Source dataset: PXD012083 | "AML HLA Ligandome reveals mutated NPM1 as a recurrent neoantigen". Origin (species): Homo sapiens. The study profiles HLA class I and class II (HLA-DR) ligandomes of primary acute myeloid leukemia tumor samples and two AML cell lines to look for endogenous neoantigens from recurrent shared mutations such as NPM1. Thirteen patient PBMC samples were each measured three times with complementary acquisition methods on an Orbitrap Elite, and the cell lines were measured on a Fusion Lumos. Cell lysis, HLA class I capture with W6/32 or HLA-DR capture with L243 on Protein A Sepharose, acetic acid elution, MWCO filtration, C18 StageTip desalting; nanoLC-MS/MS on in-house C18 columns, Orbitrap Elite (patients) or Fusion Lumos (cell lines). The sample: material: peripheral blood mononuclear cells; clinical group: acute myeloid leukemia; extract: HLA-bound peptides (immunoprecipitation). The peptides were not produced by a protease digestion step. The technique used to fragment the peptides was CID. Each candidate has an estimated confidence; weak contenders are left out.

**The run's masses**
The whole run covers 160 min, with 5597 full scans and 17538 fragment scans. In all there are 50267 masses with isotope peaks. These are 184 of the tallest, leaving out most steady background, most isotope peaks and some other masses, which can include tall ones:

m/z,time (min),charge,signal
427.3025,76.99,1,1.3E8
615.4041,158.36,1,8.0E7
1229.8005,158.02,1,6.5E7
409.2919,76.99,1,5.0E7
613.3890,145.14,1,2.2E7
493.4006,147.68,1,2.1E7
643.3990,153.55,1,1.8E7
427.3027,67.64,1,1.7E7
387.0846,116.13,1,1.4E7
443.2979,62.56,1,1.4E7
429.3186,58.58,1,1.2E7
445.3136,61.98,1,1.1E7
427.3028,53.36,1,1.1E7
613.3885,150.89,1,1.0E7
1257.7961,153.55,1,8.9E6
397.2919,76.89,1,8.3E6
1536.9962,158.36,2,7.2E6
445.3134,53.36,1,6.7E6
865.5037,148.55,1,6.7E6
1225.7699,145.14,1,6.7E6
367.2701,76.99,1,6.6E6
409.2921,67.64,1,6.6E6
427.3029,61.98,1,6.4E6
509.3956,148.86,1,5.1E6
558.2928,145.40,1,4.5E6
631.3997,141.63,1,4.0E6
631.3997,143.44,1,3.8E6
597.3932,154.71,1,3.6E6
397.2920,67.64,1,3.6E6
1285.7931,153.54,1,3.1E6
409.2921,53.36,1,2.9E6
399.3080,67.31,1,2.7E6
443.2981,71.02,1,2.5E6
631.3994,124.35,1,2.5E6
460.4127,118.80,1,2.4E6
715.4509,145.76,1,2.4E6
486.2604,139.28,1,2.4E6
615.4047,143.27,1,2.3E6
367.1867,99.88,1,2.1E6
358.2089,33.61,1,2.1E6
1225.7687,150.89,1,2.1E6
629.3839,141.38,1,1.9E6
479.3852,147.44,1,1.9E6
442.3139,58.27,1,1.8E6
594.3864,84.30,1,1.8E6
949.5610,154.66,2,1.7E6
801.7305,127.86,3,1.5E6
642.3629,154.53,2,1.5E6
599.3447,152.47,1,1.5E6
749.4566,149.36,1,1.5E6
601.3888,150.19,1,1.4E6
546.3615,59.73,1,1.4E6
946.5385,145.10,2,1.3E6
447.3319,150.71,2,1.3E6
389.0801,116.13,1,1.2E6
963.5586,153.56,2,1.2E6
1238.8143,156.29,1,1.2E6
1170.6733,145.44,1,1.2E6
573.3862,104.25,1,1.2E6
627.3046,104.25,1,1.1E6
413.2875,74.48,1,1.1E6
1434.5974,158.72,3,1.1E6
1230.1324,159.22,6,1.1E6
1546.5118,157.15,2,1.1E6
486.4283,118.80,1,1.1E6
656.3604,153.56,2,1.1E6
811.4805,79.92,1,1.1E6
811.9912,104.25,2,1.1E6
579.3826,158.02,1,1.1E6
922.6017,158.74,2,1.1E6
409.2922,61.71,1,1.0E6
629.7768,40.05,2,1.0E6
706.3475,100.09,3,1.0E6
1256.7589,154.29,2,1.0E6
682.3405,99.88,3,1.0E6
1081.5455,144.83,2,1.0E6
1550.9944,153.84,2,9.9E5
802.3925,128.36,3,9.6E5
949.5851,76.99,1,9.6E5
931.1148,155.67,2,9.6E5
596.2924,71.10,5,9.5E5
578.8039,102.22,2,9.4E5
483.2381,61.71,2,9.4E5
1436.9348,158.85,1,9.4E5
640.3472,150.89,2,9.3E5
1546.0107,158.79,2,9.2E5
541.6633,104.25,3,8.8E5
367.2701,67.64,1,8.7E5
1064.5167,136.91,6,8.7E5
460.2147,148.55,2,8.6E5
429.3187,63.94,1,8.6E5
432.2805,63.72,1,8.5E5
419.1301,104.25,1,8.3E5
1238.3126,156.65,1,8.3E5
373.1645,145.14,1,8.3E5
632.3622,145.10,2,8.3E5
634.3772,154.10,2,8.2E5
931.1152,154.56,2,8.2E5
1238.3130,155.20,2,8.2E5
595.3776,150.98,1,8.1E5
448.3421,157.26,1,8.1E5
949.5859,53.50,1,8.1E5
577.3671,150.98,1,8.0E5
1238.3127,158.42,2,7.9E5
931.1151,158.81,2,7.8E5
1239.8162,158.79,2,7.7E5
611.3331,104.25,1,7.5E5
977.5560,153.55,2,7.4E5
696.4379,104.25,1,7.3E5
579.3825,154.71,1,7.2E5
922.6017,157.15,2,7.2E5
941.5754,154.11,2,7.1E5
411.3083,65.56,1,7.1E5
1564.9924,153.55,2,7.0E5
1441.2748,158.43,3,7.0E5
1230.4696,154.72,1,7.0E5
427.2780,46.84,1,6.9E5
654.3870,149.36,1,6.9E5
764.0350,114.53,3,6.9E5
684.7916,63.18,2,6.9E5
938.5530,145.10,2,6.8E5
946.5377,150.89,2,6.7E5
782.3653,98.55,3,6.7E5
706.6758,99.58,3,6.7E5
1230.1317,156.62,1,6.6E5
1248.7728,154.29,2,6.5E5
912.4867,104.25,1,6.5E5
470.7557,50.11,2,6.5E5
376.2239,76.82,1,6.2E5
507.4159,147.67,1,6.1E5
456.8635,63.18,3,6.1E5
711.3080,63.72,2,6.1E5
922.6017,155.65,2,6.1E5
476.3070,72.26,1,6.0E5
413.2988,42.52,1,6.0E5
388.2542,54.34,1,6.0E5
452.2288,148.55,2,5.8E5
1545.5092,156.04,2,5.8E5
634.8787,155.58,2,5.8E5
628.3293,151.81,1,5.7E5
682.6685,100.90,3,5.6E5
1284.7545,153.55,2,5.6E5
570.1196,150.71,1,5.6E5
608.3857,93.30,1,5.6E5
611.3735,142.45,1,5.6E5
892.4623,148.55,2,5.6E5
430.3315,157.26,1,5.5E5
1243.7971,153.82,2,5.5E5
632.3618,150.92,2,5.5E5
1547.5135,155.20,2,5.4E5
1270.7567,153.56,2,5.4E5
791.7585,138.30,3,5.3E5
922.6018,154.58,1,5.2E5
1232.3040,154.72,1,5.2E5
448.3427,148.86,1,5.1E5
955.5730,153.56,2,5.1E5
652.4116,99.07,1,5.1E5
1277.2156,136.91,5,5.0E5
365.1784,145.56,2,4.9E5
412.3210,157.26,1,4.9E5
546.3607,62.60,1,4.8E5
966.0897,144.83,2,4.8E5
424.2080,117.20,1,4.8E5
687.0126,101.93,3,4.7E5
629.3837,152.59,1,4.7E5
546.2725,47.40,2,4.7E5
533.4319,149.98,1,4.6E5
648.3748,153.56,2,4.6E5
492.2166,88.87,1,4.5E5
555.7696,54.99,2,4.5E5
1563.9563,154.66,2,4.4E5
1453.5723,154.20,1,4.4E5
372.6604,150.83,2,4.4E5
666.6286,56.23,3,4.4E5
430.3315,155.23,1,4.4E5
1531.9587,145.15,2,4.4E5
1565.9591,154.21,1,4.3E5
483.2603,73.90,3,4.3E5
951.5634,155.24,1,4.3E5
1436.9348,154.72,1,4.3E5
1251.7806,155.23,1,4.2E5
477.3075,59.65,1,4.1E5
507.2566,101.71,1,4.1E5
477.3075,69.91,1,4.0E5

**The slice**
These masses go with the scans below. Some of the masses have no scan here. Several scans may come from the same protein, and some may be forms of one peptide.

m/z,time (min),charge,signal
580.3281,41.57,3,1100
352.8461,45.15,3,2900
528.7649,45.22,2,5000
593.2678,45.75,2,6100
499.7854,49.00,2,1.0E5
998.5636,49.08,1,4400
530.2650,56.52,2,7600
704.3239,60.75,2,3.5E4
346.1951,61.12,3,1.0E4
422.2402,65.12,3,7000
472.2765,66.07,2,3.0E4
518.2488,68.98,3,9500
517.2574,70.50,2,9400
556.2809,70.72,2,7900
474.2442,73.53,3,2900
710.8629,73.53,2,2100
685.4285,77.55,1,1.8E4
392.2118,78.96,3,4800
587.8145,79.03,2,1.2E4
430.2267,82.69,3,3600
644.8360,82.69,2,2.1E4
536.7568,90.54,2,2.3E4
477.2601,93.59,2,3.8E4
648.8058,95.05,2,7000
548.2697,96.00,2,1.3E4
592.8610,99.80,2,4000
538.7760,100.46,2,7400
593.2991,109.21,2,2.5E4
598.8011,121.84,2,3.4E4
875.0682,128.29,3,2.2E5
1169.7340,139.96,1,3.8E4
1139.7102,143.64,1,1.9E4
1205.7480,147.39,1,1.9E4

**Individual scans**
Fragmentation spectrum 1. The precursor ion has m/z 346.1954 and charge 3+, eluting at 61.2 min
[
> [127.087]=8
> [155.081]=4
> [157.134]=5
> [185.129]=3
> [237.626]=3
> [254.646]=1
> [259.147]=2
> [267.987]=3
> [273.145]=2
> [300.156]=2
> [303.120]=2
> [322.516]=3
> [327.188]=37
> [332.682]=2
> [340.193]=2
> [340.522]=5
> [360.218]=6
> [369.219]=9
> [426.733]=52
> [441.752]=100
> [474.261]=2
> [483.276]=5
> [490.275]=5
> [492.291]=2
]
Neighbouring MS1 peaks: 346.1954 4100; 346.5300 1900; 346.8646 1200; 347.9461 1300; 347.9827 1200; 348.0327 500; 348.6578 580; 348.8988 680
Fragment ions:
492.29: y4
360.22: y6^2+
441.75: y7^2+
490.28: y8^2+
327.19: y8^3+
155.08: b2
237.63: b4^2+
273.15: b5^2+
474.26: b8^2+
127.09: a2
340.19: p-18^3+
340.52: p-17^3+
Possible sequences: {"GPYRAFRVA": "99%"}

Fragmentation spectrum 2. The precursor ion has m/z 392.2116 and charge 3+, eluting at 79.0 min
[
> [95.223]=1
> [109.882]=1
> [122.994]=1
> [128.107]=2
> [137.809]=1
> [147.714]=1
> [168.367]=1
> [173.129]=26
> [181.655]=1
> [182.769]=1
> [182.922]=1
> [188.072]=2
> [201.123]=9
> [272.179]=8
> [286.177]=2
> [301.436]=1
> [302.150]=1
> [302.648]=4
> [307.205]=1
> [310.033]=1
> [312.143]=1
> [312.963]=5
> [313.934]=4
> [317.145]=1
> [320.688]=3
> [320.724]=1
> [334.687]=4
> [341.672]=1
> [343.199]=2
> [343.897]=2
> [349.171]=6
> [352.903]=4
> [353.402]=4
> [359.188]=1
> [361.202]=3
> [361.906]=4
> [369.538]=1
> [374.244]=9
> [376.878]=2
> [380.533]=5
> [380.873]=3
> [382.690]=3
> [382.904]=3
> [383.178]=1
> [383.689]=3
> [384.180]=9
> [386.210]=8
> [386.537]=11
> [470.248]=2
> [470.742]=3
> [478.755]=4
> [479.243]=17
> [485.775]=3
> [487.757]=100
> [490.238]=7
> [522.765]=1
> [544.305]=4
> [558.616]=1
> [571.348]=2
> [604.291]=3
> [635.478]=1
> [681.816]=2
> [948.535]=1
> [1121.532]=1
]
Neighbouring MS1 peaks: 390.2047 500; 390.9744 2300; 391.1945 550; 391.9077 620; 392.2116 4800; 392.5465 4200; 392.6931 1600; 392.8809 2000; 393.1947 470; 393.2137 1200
Fragment ions:
361.20: y2
490.24: y3
604.29: y4
302.65: y4^2+
359.19: y5^2+
487.76: y7^2+
544.31: y8^2+
201.12: b2
571.35: b5
286.18: b5^2+
343.20: b6^2+
485.78: b8^2+
478.76: y7-18^2+
479.24: y7-17^2+
334.69: b6-17^2+
173.13: a2
386.21: p-18^3+
386.54: p-17^3+
Possible sequences: {"SIKELNERW": "99%"}

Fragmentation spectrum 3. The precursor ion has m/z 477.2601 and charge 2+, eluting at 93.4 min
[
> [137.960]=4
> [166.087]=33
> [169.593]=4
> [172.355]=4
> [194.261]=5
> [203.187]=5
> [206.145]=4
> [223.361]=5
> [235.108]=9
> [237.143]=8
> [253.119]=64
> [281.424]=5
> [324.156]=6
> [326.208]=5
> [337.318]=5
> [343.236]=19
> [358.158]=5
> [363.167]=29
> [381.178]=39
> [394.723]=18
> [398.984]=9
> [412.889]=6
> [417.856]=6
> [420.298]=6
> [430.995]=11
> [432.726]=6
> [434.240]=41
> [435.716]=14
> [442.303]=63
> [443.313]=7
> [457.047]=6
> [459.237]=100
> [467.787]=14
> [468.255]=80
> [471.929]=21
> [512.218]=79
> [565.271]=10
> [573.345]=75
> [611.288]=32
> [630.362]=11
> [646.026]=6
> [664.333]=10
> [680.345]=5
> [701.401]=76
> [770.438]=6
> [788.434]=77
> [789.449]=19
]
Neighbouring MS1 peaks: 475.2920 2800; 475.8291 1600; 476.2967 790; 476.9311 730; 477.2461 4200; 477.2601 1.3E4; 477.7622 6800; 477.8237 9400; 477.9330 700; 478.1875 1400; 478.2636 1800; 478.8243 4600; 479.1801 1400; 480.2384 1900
Fragment ions:
166.09: y1
253.12: y2
324.16: y3
381.18: y4
512.22: y5
611.29: y6
343.24: b3
442.30: b4
573.35: b5
630.36: b6
701.40: b7
788.43: b8
394.72: b8^2+
235.11: y2-18
363.17: y4-18
326.21: b3-17
468.26: p-18^2+
Possible sequences: {"KTIVMGASF": "99%"}

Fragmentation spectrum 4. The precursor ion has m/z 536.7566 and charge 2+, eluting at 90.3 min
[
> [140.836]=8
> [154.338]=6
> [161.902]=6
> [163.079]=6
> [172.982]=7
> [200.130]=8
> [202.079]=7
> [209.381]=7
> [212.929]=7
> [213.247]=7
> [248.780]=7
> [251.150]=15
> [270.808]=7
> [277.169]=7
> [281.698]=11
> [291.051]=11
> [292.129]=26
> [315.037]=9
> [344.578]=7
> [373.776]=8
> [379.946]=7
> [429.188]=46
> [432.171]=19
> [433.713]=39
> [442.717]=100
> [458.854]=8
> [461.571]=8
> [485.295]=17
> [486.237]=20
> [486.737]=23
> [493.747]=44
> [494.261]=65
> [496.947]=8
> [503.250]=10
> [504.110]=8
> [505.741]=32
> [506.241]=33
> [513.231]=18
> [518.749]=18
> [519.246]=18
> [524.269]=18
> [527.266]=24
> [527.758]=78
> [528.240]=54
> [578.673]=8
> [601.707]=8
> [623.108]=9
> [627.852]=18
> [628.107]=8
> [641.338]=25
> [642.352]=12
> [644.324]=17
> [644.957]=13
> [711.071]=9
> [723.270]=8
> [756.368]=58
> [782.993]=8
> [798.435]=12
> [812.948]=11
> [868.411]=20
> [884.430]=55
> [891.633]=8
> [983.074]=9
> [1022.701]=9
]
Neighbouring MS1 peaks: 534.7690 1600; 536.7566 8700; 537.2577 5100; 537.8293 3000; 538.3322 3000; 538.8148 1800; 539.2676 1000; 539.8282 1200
Fragment ions:
292.13: y2
429.19: y3
641.34: y5
756.37: y6
884.43: y7
442.72: y7^2+
486.24: y8^2+
432.17: b4
644.32: b6
868.41: b8
524.27: y4-18
433.71: y7-18^2+
513.23: b5-18
527.76: p-18^2+
528.24: p-17^2+
251.15: internal LH
486.74: y8^2+ isotope
Possible sequences: {"TSQDVLHSW": "99%"}

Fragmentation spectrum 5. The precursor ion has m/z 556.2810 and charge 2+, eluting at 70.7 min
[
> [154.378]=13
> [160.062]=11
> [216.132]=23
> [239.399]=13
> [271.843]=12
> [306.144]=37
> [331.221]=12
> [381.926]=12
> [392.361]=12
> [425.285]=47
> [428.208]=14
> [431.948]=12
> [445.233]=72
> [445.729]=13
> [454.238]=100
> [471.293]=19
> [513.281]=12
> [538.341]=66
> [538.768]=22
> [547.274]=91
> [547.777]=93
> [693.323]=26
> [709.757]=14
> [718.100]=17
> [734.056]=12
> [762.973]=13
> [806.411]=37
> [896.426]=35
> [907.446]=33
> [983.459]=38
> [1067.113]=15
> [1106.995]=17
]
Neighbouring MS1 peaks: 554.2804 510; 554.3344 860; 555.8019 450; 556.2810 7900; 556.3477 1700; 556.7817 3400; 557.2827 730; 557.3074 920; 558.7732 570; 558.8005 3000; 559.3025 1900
Fragment ions:
306.14: y2
896.43: y8
983.46: y9
216.13: b2
428.21: b4
693.32: b7
806.41: b8
907.45: b9
454.24: b9^2+
445.23: b9-18^2+
445.73: b9-17^2+
547.27: p-18^2+
547.78: p-17^2+
Possible sequences: {"KSPDGAHLTW": "99%"}

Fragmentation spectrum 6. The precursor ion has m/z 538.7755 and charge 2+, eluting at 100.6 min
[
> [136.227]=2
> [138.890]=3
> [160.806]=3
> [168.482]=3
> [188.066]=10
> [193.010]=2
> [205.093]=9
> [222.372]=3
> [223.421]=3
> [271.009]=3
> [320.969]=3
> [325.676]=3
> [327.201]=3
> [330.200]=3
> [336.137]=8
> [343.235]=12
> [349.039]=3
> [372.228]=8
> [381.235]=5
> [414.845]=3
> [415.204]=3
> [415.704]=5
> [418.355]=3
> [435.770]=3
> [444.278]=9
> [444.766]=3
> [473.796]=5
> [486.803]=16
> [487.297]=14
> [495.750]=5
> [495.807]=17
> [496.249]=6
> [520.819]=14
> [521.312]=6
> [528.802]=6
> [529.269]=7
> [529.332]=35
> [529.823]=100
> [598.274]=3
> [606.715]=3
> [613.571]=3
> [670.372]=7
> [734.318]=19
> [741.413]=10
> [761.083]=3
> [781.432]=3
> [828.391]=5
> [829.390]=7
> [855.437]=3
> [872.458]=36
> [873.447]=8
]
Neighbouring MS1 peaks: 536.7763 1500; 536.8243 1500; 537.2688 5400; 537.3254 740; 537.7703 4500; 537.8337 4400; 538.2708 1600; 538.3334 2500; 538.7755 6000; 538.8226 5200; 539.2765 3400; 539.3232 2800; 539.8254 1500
Fragment ions:
205.09: y1
336.14: y2
734.32: y6
343.24: b3
670.37: b6
741.41: b7
872.46: b8
829.39: y7-18
855.44: b8-17
Possible sequences: {"KTLPTEAMW": "98%"}

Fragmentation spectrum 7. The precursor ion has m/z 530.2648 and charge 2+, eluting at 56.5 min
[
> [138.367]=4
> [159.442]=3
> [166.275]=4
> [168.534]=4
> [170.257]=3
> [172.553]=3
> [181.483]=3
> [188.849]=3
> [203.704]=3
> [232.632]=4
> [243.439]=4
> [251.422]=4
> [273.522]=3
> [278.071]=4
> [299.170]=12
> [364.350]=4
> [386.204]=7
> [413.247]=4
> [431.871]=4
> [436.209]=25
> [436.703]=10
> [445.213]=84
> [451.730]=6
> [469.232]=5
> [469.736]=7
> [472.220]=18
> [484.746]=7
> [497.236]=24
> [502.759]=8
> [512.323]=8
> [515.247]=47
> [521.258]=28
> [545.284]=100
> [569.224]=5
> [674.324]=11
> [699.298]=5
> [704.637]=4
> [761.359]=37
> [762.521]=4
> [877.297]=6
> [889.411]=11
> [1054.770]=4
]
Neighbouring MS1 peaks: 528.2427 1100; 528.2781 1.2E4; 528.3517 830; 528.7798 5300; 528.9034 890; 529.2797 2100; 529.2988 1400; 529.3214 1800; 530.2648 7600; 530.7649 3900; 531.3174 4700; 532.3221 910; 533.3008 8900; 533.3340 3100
Fragment ions:
545.28: y4
674.32: y5
761.36: y6
889.41: y7
445.21: y7^2+
299.17: b3
386.20: b4
515.25: b5
436.21: y7-18^2+
436.70: y7-17^2+
497.24: b5-18
521.26: p-18^2+
Possible sequences: {"AVQSEPRSW": "99%"}

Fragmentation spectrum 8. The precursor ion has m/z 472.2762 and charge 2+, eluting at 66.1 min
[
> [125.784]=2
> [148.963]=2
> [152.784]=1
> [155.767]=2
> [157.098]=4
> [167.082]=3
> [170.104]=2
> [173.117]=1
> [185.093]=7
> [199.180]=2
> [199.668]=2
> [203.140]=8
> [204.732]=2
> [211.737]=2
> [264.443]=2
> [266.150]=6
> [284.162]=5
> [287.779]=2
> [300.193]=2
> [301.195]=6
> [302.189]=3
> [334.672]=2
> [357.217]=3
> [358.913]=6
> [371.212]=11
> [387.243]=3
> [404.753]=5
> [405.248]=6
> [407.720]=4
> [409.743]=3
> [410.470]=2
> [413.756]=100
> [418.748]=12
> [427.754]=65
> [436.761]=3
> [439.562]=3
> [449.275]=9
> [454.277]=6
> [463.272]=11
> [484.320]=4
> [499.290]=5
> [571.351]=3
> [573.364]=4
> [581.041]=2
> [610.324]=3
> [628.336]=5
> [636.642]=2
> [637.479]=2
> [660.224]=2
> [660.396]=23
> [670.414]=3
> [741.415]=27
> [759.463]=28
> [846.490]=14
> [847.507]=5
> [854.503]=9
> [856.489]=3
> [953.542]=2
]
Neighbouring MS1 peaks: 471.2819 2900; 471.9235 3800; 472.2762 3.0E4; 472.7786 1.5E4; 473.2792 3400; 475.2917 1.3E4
Fragment ions:
203.14: y2
573.36: y5
660.40: y6
759.46: y7
846.49: y8
185.09: b2
284.16: b3
499.29: b5
628.34: b6
741.42: b7
371.21: b7^2+
854.50: b8
427.75: b8^2+
167.08: b2-18
266.15: b3-18
610.32: b6-18
418.75: b8-18^2+
157.10: a2
463.27: p-18^2+
Possible sequences: {"PSVSKEILA": "99%"}

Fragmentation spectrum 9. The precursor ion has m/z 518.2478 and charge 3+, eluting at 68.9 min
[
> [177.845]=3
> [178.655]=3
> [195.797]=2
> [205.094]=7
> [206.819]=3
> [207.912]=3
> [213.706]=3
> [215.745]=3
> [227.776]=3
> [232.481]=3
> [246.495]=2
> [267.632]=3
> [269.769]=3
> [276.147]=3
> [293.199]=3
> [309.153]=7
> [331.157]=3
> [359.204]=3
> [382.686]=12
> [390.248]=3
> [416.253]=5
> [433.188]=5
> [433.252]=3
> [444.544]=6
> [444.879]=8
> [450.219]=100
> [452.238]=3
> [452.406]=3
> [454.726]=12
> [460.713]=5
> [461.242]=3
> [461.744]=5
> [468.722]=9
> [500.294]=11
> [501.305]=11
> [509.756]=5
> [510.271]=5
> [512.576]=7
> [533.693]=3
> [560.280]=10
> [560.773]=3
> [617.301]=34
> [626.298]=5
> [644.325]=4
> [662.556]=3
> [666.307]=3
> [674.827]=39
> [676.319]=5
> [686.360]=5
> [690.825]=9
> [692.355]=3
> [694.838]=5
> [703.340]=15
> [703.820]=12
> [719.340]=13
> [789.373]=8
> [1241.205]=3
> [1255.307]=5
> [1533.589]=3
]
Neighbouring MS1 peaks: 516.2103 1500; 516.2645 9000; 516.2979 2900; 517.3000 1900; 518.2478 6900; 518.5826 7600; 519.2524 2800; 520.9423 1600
Fragment ions:
560.28: y6
617.30: y7
309.15: y7^2+
382.69: y8^2+
560.77: y12^2+
626.30: y13^2+
674.83: y14^2+
450.22: y14^3+
703.34: y15^2+
205.09: b2
433.19: b4
789.37: b8
468.72: b9^2+
690.83: b14^2+
719.34: b15^2+
666.31: y14-17^2+
512.58: p-17^3+
Possible sequences: {"FGPMKGGNFGGRSSGP": "99%"}

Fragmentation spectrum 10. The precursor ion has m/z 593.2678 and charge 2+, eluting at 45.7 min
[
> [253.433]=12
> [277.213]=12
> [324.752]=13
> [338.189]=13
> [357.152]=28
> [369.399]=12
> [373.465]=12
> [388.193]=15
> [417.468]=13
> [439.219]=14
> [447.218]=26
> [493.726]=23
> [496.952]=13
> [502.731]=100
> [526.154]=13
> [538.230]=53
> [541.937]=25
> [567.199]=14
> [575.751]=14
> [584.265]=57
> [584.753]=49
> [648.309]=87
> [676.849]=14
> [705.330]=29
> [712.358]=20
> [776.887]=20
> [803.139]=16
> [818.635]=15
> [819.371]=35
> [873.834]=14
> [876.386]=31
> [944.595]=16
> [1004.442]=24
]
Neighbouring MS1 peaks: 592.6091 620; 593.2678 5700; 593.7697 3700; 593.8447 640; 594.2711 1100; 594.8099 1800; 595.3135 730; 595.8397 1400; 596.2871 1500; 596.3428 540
Fragment ions:
538.23: y6
388.19: b4
648.31: b6
705.33: b7
819.37: b9
876.39: b10
1004.44: b11
502.73: b11^2+
493.73: b11-18^2+
584.27: p-18^2+
584.75: p-17^2+
Possible sequences: {"RSSGPYGGGGQY": "99%"}

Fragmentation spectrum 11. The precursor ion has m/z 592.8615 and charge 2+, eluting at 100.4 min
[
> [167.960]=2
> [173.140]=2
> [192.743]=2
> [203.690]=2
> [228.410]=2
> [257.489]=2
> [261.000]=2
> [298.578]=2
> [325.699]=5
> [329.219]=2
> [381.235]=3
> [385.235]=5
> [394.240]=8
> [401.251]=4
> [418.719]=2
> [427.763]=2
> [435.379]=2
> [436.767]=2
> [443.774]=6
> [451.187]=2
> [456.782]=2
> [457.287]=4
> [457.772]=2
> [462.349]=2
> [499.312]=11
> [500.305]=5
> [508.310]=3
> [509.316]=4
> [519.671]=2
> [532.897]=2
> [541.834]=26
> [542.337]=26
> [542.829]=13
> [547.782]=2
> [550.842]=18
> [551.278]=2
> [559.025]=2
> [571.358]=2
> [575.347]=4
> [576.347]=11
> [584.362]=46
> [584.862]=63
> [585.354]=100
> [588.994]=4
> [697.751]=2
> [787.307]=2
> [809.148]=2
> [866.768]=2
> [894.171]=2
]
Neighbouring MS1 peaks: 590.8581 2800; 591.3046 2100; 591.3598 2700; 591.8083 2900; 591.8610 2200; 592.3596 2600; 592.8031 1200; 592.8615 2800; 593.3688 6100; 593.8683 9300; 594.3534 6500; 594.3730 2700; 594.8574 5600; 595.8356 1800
Fragment ions: -
Possible sequences: unassigned

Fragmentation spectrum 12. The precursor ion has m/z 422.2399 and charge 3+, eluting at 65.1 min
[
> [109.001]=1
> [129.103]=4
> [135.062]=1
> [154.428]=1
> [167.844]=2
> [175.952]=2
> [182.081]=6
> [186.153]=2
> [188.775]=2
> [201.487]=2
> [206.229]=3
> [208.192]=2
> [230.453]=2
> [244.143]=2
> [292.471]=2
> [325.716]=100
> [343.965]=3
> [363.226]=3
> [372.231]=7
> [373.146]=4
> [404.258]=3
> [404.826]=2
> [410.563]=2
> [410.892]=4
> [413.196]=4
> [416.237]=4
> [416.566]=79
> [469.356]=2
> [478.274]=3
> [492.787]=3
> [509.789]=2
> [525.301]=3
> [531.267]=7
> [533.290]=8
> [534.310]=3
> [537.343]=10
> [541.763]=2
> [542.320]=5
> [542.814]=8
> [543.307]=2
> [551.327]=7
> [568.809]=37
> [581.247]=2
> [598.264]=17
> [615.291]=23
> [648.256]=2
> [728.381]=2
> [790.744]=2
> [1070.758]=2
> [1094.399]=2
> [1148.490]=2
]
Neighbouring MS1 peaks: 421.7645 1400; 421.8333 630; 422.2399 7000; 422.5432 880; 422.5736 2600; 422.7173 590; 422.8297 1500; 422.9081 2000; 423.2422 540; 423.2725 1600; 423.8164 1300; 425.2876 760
Fragment ions:
182.08: y1
537.34: y4
325.72: y5^2+
533.29: y8^2+
568.81: y9^2+
615.29: b5
728.38: b6
492.79: b8^2+
542.32: b9^2+
598.26: b5-17
416.24: p-18^3+
416.57: p-17^3+
Possible sequences: {"KAWNDIKKVY": "99%"}

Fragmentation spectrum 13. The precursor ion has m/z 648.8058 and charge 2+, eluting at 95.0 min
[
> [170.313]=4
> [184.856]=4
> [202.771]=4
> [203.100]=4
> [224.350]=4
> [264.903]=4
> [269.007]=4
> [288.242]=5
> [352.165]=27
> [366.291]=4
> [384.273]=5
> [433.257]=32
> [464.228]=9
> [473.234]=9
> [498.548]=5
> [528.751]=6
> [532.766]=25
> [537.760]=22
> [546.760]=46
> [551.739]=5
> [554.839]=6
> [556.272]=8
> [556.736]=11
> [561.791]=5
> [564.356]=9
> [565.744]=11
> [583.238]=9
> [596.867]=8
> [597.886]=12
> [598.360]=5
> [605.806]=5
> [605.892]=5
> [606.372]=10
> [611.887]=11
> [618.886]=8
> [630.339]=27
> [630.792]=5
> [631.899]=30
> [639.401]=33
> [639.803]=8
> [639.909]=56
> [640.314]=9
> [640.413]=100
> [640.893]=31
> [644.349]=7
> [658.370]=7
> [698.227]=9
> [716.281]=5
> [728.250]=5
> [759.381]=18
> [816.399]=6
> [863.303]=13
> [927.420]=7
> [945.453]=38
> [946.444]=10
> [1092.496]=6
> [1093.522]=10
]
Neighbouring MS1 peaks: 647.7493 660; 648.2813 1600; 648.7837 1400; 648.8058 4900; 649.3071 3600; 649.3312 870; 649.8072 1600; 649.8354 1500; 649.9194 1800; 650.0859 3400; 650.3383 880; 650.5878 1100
Fragment ions:
352.17: y2
384.27: b3
644.35: b5
759.38: b6
816.40: b7
945.45: b8
473.23: b8^2+
1092.50: b9
546.76: b9^2+
927.42: b8-18
464.23: b8-18^2+
537.76: b9-18^2+
639.80: p-18^2+
Possible sequences: {"RVKMEDGEFW": "99%"}

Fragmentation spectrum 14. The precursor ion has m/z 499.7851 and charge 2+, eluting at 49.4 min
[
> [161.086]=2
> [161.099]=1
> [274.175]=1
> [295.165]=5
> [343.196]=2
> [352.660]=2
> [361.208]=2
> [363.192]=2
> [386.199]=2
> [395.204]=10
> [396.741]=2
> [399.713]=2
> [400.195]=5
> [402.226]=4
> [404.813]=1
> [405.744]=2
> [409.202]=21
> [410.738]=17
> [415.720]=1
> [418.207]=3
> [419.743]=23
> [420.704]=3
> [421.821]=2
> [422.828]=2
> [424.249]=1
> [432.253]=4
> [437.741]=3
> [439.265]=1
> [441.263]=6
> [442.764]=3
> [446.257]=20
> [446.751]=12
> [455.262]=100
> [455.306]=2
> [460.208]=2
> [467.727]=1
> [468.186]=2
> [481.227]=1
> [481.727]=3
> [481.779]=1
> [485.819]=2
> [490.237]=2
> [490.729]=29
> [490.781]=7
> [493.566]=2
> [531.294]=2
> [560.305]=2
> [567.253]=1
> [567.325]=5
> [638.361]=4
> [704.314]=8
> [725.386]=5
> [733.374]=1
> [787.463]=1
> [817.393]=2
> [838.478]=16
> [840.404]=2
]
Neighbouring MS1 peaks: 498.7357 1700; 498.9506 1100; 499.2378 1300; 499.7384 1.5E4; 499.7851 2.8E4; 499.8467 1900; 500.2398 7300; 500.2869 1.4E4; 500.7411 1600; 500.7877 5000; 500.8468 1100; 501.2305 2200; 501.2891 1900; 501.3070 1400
Fragment ions:
274.18: y3
361.21: y4
560.31: y6
787.46: y8
442.76: y9^2+
439.27: b4
567.33: b5
638.36: b6
725.39: b7
838.48: b8
419.74: b8^2+
455.26: b9^2+
343.20: y4-18
410.74: b8-18^2+
446.26: b9-18^2+
446.75: b9-17^2+
490.78: p-18^2+
Possible sequences: {"NPKVQASLAA": "99%"}

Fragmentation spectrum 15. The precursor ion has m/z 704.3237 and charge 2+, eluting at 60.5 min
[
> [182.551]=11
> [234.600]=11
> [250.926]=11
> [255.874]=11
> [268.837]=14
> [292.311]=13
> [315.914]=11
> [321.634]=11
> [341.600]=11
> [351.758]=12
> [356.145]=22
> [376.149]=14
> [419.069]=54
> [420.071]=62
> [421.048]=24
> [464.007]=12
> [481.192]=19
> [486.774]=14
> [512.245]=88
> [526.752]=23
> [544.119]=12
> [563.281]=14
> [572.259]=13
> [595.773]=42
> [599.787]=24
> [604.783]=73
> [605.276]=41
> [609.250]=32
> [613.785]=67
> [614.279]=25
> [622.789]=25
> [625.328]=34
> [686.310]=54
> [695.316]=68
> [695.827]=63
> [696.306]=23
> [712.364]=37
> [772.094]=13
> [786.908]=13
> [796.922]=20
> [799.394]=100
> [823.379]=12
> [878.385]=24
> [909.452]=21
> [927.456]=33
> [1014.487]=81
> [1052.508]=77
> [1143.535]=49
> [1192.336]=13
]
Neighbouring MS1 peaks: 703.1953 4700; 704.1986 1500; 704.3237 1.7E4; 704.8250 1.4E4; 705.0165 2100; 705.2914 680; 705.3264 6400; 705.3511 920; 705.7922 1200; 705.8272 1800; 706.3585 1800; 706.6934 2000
Fragment ions:
356.15: y3
512.25: y4
625.33: y5
712.36: y6
799.39: y7
927.46: y8
1014.49: y9
1143.54: y10
572.26: y10^2+
622.79: y11^2+
481.19: b4
609.25: b5
1052.51: b9
526.75: b9^2+
613.79: b11^2+
909.45: y8-18
614.28: y11-17^2+
376.15: b3-18
878.39: b8-18
604.78: b11-18^2+
605.28: b11-17^2+
695.32: p-18^2+
Possible sequences: {"YTESQSSLRSSY": "99%"}

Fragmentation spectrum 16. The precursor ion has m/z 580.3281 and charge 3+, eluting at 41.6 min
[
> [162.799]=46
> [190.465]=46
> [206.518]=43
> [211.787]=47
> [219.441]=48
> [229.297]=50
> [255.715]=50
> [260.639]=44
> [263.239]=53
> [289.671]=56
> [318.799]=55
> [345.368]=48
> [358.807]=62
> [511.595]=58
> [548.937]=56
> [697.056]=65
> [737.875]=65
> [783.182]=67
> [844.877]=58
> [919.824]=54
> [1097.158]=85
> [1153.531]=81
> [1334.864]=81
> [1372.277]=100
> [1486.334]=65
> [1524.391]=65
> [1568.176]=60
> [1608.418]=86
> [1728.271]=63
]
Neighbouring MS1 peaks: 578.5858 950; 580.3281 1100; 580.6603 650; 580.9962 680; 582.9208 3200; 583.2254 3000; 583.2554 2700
Fragment ions: -
Possible sequences: no confident match

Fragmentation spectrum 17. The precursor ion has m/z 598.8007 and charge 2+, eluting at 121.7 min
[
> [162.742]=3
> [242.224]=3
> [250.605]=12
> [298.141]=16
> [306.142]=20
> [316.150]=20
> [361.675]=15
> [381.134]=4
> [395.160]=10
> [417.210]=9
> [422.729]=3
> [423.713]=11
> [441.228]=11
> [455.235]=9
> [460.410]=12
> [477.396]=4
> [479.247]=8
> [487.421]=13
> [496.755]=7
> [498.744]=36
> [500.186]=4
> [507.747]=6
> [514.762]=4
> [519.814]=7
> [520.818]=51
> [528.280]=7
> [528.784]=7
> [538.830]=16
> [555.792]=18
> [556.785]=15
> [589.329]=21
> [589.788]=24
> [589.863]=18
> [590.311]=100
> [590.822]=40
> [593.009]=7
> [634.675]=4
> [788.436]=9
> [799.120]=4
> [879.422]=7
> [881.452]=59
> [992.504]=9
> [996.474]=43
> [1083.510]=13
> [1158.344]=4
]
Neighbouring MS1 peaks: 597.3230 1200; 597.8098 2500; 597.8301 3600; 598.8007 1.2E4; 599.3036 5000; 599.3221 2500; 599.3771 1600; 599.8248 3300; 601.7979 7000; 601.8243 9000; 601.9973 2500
Fragment ions:
455.24: y3
881.45: y7
441.23: y7^2+
996.47: y8
498.74: y8^2+
1083.51: y9
316.15: b3
879.42: b8
992.50: b9
496.76: b9^2+
298.14: b3-18
589.79: p-18^2+
Possible sequences: {"ISDPDTLHIW": "99%"}

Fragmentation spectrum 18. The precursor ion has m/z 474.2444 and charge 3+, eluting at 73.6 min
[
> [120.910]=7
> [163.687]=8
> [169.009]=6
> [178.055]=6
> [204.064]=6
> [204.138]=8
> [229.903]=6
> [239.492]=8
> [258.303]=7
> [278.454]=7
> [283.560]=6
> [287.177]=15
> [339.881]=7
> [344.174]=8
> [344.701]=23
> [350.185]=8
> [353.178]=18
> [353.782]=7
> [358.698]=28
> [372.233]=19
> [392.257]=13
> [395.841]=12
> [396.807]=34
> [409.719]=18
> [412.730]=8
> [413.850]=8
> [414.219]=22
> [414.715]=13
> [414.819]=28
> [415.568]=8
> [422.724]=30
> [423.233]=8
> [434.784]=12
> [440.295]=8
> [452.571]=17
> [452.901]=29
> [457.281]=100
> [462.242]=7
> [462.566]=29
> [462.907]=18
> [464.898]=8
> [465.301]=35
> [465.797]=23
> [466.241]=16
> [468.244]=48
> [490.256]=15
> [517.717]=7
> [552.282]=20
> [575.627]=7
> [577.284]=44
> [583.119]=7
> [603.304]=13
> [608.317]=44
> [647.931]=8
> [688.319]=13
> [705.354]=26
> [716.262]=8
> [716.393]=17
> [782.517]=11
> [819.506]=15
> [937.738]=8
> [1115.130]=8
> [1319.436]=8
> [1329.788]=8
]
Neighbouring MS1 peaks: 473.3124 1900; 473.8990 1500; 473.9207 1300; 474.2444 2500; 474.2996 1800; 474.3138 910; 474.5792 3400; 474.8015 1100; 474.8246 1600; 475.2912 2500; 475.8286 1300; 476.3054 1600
Fragment ions:
490.26: y4
577.28: y5
705.35: y6
353.18: y6^2+
409.72: y7^2+
603.30: b5
716.39: b6
358.70: b6^2+
422.72: b7^2+
466.24: b8^2+
688.32: y6-17
344.17: y6-18^2+
350.19: b6-17^2+
414.22: b7-17^2+
468.24: p-18^3+
457.28: internal QSLK
Possible sequences: {"QRNGFIQSLKDD": "90%"}

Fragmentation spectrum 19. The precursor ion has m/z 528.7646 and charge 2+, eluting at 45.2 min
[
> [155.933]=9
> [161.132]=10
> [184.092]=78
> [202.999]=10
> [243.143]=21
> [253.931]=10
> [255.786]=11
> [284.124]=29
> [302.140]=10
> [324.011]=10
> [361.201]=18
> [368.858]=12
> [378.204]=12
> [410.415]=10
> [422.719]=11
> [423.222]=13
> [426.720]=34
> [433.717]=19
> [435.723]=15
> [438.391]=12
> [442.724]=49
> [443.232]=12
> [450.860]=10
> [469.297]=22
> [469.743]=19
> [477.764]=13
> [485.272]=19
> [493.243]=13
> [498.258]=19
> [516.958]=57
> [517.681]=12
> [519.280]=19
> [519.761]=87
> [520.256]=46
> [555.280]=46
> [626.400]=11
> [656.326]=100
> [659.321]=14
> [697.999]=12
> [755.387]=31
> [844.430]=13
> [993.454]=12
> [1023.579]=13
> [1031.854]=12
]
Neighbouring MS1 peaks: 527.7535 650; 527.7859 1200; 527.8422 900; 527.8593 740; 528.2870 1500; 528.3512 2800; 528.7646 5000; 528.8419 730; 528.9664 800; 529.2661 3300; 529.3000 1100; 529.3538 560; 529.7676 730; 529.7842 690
Fragment ions:
361.20: y2
498.26: y3
555.28: y4
656.33: y5
755.39: y6
378.20: y6^2+
442.72: y7^2+
493.24: y8^2+
302.14: b3
426.72: b8^2+
433.72: y7-18^2+
284.12: b3-18
519.76: p-18^2+
520.26: p-17^2+
Possible sequences: {"ATEVTGHRW": "99%"}

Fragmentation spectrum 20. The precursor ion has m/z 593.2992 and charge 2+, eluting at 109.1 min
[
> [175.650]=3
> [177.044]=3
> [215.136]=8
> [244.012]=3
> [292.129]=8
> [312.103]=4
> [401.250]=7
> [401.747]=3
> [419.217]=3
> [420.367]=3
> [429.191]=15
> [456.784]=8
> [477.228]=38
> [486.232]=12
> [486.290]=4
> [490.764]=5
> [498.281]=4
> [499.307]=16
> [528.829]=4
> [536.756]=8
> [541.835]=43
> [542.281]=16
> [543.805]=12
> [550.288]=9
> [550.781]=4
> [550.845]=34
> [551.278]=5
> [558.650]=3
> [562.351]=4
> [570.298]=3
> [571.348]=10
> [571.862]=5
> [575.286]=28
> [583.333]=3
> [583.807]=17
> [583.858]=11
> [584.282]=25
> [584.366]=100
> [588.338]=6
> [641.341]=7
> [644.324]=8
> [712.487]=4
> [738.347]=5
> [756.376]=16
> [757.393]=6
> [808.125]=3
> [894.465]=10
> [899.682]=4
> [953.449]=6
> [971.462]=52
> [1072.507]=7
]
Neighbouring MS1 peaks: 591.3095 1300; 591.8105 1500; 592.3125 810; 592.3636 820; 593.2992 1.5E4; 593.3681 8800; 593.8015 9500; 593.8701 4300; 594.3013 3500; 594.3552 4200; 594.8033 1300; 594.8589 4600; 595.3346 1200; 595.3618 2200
Relative to scan 4, this peptide measures about 113.09 Da heavier. The peaks in common include scan 4's y2, y3, y5, y6 and y8^2+.
Fragment ions:
292.13: y2
429.19: y3
542.28: y4
641.34: y5
756.38: y6
971.46: y8
486.23: y8^2+
1072.51: y9
536.76: y9^2+
215.14: b2
644.32: b6
894.47: b8
738.35: y6-18
953.45: y8-18
477.23: y8-18^2+
Possible sequences: {"ITSQDVLHSW": "99%"}

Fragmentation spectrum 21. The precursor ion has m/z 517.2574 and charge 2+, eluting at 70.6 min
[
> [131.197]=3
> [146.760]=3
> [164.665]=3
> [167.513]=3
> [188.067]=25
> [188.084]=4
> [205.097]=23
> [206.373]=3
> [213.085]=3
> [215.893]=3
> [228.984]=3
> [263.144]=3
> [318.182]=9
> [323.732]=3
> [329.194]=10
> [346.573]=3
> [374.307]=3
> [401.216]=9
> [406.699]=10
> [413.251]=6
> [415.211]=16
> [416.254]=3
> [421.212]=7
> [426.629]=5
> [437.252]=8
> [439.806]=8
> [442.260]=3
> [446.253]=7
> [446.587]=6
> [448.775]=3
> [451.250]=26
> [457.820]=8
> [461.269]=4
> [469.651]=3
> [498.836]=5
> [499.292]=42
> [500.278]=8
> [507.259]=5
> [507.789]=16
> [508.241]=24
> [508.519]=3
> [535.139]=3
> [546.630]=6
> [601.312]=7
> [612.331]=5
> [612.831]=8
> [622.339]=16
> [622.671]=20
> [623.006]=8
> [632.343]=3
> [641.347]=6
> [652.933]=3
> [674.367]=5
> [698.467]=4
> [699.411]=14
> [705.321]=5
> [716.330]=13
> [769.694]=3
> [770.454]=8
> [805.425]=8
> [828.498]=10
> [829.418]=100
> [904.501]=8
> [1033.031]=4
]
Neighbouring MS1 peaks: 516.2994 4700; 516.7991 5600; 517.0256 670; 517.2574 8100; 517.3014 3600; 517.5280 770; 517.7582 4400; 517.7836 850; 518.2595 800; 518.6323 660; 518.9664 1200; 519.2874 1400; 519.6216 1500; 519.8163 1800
Fragment ions:
205.10: y1
318.18: y2
705.32: y6
329.19: b3
601.31: b6
716.33: b7
829.42: b8
415.21: b8^2+
406.70: b8-17^2+
Possible sequences: {"ATRSGQDLW": "98%"}

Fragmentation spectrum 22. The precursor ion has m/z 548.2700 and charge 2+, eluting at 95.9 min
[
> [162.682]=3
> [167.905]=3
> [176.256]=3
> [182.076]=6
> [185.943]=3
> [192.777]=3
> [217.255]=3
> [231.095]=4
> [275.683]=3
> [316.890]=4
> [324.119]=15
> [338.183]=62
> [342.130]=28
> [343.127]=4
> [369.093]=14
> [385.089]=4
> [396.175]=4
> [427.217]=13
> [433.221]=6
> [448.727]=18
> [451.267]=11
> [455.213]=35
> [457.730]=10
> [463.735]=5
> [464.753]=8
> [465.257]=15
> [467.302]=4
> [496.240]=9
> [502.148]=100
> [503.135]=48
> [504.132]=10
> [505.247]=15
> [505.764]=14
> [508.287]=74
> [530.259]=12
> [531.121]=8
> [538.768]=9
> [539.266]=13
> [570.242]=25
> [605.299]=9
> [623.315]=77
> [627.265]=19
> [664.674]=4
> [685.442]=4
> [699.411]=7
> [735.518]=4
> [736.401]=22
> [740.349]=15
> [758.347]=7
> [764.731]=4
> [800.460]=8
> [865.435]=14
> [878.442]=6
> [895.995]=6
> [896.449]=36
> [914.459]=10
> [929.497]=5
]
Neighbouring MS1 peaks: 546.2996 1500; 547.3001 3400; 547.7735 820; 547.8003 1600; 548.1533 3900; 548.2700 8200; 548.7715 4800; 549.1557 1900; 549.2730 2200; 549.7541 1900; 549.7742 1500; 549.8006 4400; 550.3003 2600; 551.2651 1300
Fragment ions:
338.18: y2
451.27: y3
508.29: y4
623.32: y5
736.40: y6
865.44: y7
433.22: y7^2+
231.10: b2
758.35: b7
914.46: b8
457.73: b8^2+
605.30: y5-18
342.13: b3-18
455.21: b4-18
570.24: b5-18
627.27: b6-18
740.35: b7-18
896.45: b8-18
448.73: b8-18^2+
539.27: p-18^2+
Possible sequences: {"ETELDGLRY": "99%"}

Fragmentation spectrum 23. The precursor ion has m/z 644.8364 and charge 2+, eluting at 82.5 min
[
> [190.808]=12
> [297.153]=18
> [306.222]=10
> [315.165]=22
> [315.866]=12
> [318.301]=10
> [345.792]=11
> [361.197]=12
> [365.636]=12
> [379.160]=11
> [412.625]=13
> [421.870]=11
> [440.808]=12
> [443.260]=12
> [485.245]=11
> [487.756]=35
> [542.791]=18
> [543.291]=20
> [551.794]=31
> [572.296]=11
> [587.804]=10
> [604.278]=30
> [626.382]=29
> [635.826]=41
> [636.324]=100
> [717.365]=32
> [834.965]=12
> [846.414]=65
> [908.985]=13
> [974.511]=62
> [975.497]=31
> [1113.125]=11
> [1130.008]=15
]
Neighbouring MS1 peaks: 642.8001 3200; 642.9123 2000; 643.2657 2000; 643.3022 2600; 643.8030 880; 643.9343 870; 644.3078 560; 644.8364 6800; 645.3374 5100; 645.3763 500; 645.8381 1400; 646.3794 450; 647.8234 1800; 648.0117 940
Compared with scan 2, this peptide measures about 114.05 Da heavier. Shared peaks include scan 2's y2, y4 and y7^2+. Moved by the same mass, divided by the ion's charge: that scan's b2 to 315.17 (b3 here), b8^2+ to 542.79 (b9^2+ here).
Fragment ions:
361.20: y2
604.28: y4
717.37: y5
846.41: y6
974.51: y7
487.76: y7^2+
587.80: y9^2+
315.17: b3
443.26: b4
572.30: b5
542.79: b9^2+
297.15: b3-18
635.83: p-18^2+
636.32: p-17^2+
543.29: b9^2+ isotope
Possible sequences: {"NSIKELNERW": "99%"}

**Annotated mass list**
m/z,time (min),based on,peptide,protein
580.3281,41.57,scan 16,unknown,-
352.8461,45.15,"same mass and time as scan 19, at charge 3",ATEVTGHRW,BSG
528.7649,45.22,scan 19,ATEVTGHRW,BSG
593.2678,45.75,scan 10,RSSGPYGGGGQY,HNRNPA1 (or a close relative)
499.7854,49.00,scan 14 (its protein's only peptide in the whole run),NPKVQASLAA,BTF3 (rests on one peptide)
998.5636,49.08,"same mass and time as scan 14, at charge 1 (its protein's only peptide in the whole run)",NPKVQASLAA,BTF3 (rests on one peptide)
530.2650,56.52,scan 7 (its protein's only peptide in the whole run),AVQSEPRSW,PKN1 (rests on one peptide)
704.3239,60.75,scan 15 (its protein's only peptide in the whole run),YTESQSSLRSSY,PDLIM2 (rests on one peptide)
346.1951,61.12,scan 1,GPYRAFRVA,FAM120A
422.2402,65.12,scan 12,KAWNDIKKVY,RPL4
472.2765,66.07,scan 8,PSVSKEILA,"spa of Staphylococcus aureus, a contaminant"
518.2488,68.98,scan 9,FGPMKGGNFGGRSSGP,HNRNPA1 (or a close relative)
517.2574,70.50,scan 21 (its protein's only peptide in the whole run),ATRSGQDLW,CCDC32 (rests on one peptide)
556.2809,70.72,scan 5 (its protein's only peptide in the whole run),KSPDGAHLTW,HCFC1 (rests on one peptide)
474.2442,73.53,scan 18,QRNGFIQSLKDD,"spa of Staphylococcus aureus, a contaminant"
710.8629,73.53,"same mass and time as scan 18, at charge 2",QRNGFIQSLKDD,"spa of Staphylococcus aureus, a contaminant"
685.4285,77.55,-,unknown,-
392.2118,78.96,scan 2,SIKELNERW,SPTAN1
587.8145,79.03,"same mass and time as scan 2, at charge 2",SIKELNERW,SPTAN1
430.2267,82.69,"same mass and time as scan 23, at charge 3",NSIKELNERW,SPTAN1
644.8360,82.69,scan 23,NSIKELNERW,SPTAN1
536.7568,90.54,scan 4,TSQDVLHSW,MT-CO2
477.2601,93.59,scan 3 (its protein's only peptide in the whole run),KTIVMGASF,TALDO1 (rests on one peptide)
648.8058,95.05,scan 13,RVKMEDGEFW,CAPN1
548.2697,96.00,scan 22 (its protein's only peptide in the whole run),ETELDGLRY,HAAO (rests on one peptide)
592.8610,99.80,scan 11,unknown,-
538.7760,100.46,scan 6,KTLPTEAMW,UTP6
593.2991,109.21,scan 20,ITSQDVLHSW,MT-CO2
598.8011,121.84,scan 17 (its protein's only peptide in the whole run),ISDPDTLHIW,PLXND1 (rests on one peptide)
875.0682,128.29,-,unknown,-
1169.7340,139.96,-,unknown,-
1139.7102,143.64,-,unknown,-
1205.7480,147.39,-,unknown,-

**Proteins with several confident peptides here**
- Scans 2 and 23: 2 peptides of Spectrin alpha chain, non-erythrocytic 1 (SPTAN1, Q13813). These scans cover residues 1206-1215 of its 2472 residues.
- Scans 4 and 20: 2 peptides of Cytochrome c oxidase subunit 2 (MT-CO2, P00403). These scans cover residues 154-163 of its 227 residues.
- Scans 8 and 18: 2 peptides of Immunoglobulin G-binding protein A (spa, P38507, Staphylococcus aureus), a common contaminant. These scans cover residues 60-71 and 307-315 of its 508 residues.
- Scans 9 and 10: 2 peptides of Heterogeneous nuclear ribonucleoprotein A1 (HNRNPA1, P09651). These scans cover residues 325-347 of its 372 residues. Each could also come from a close relative.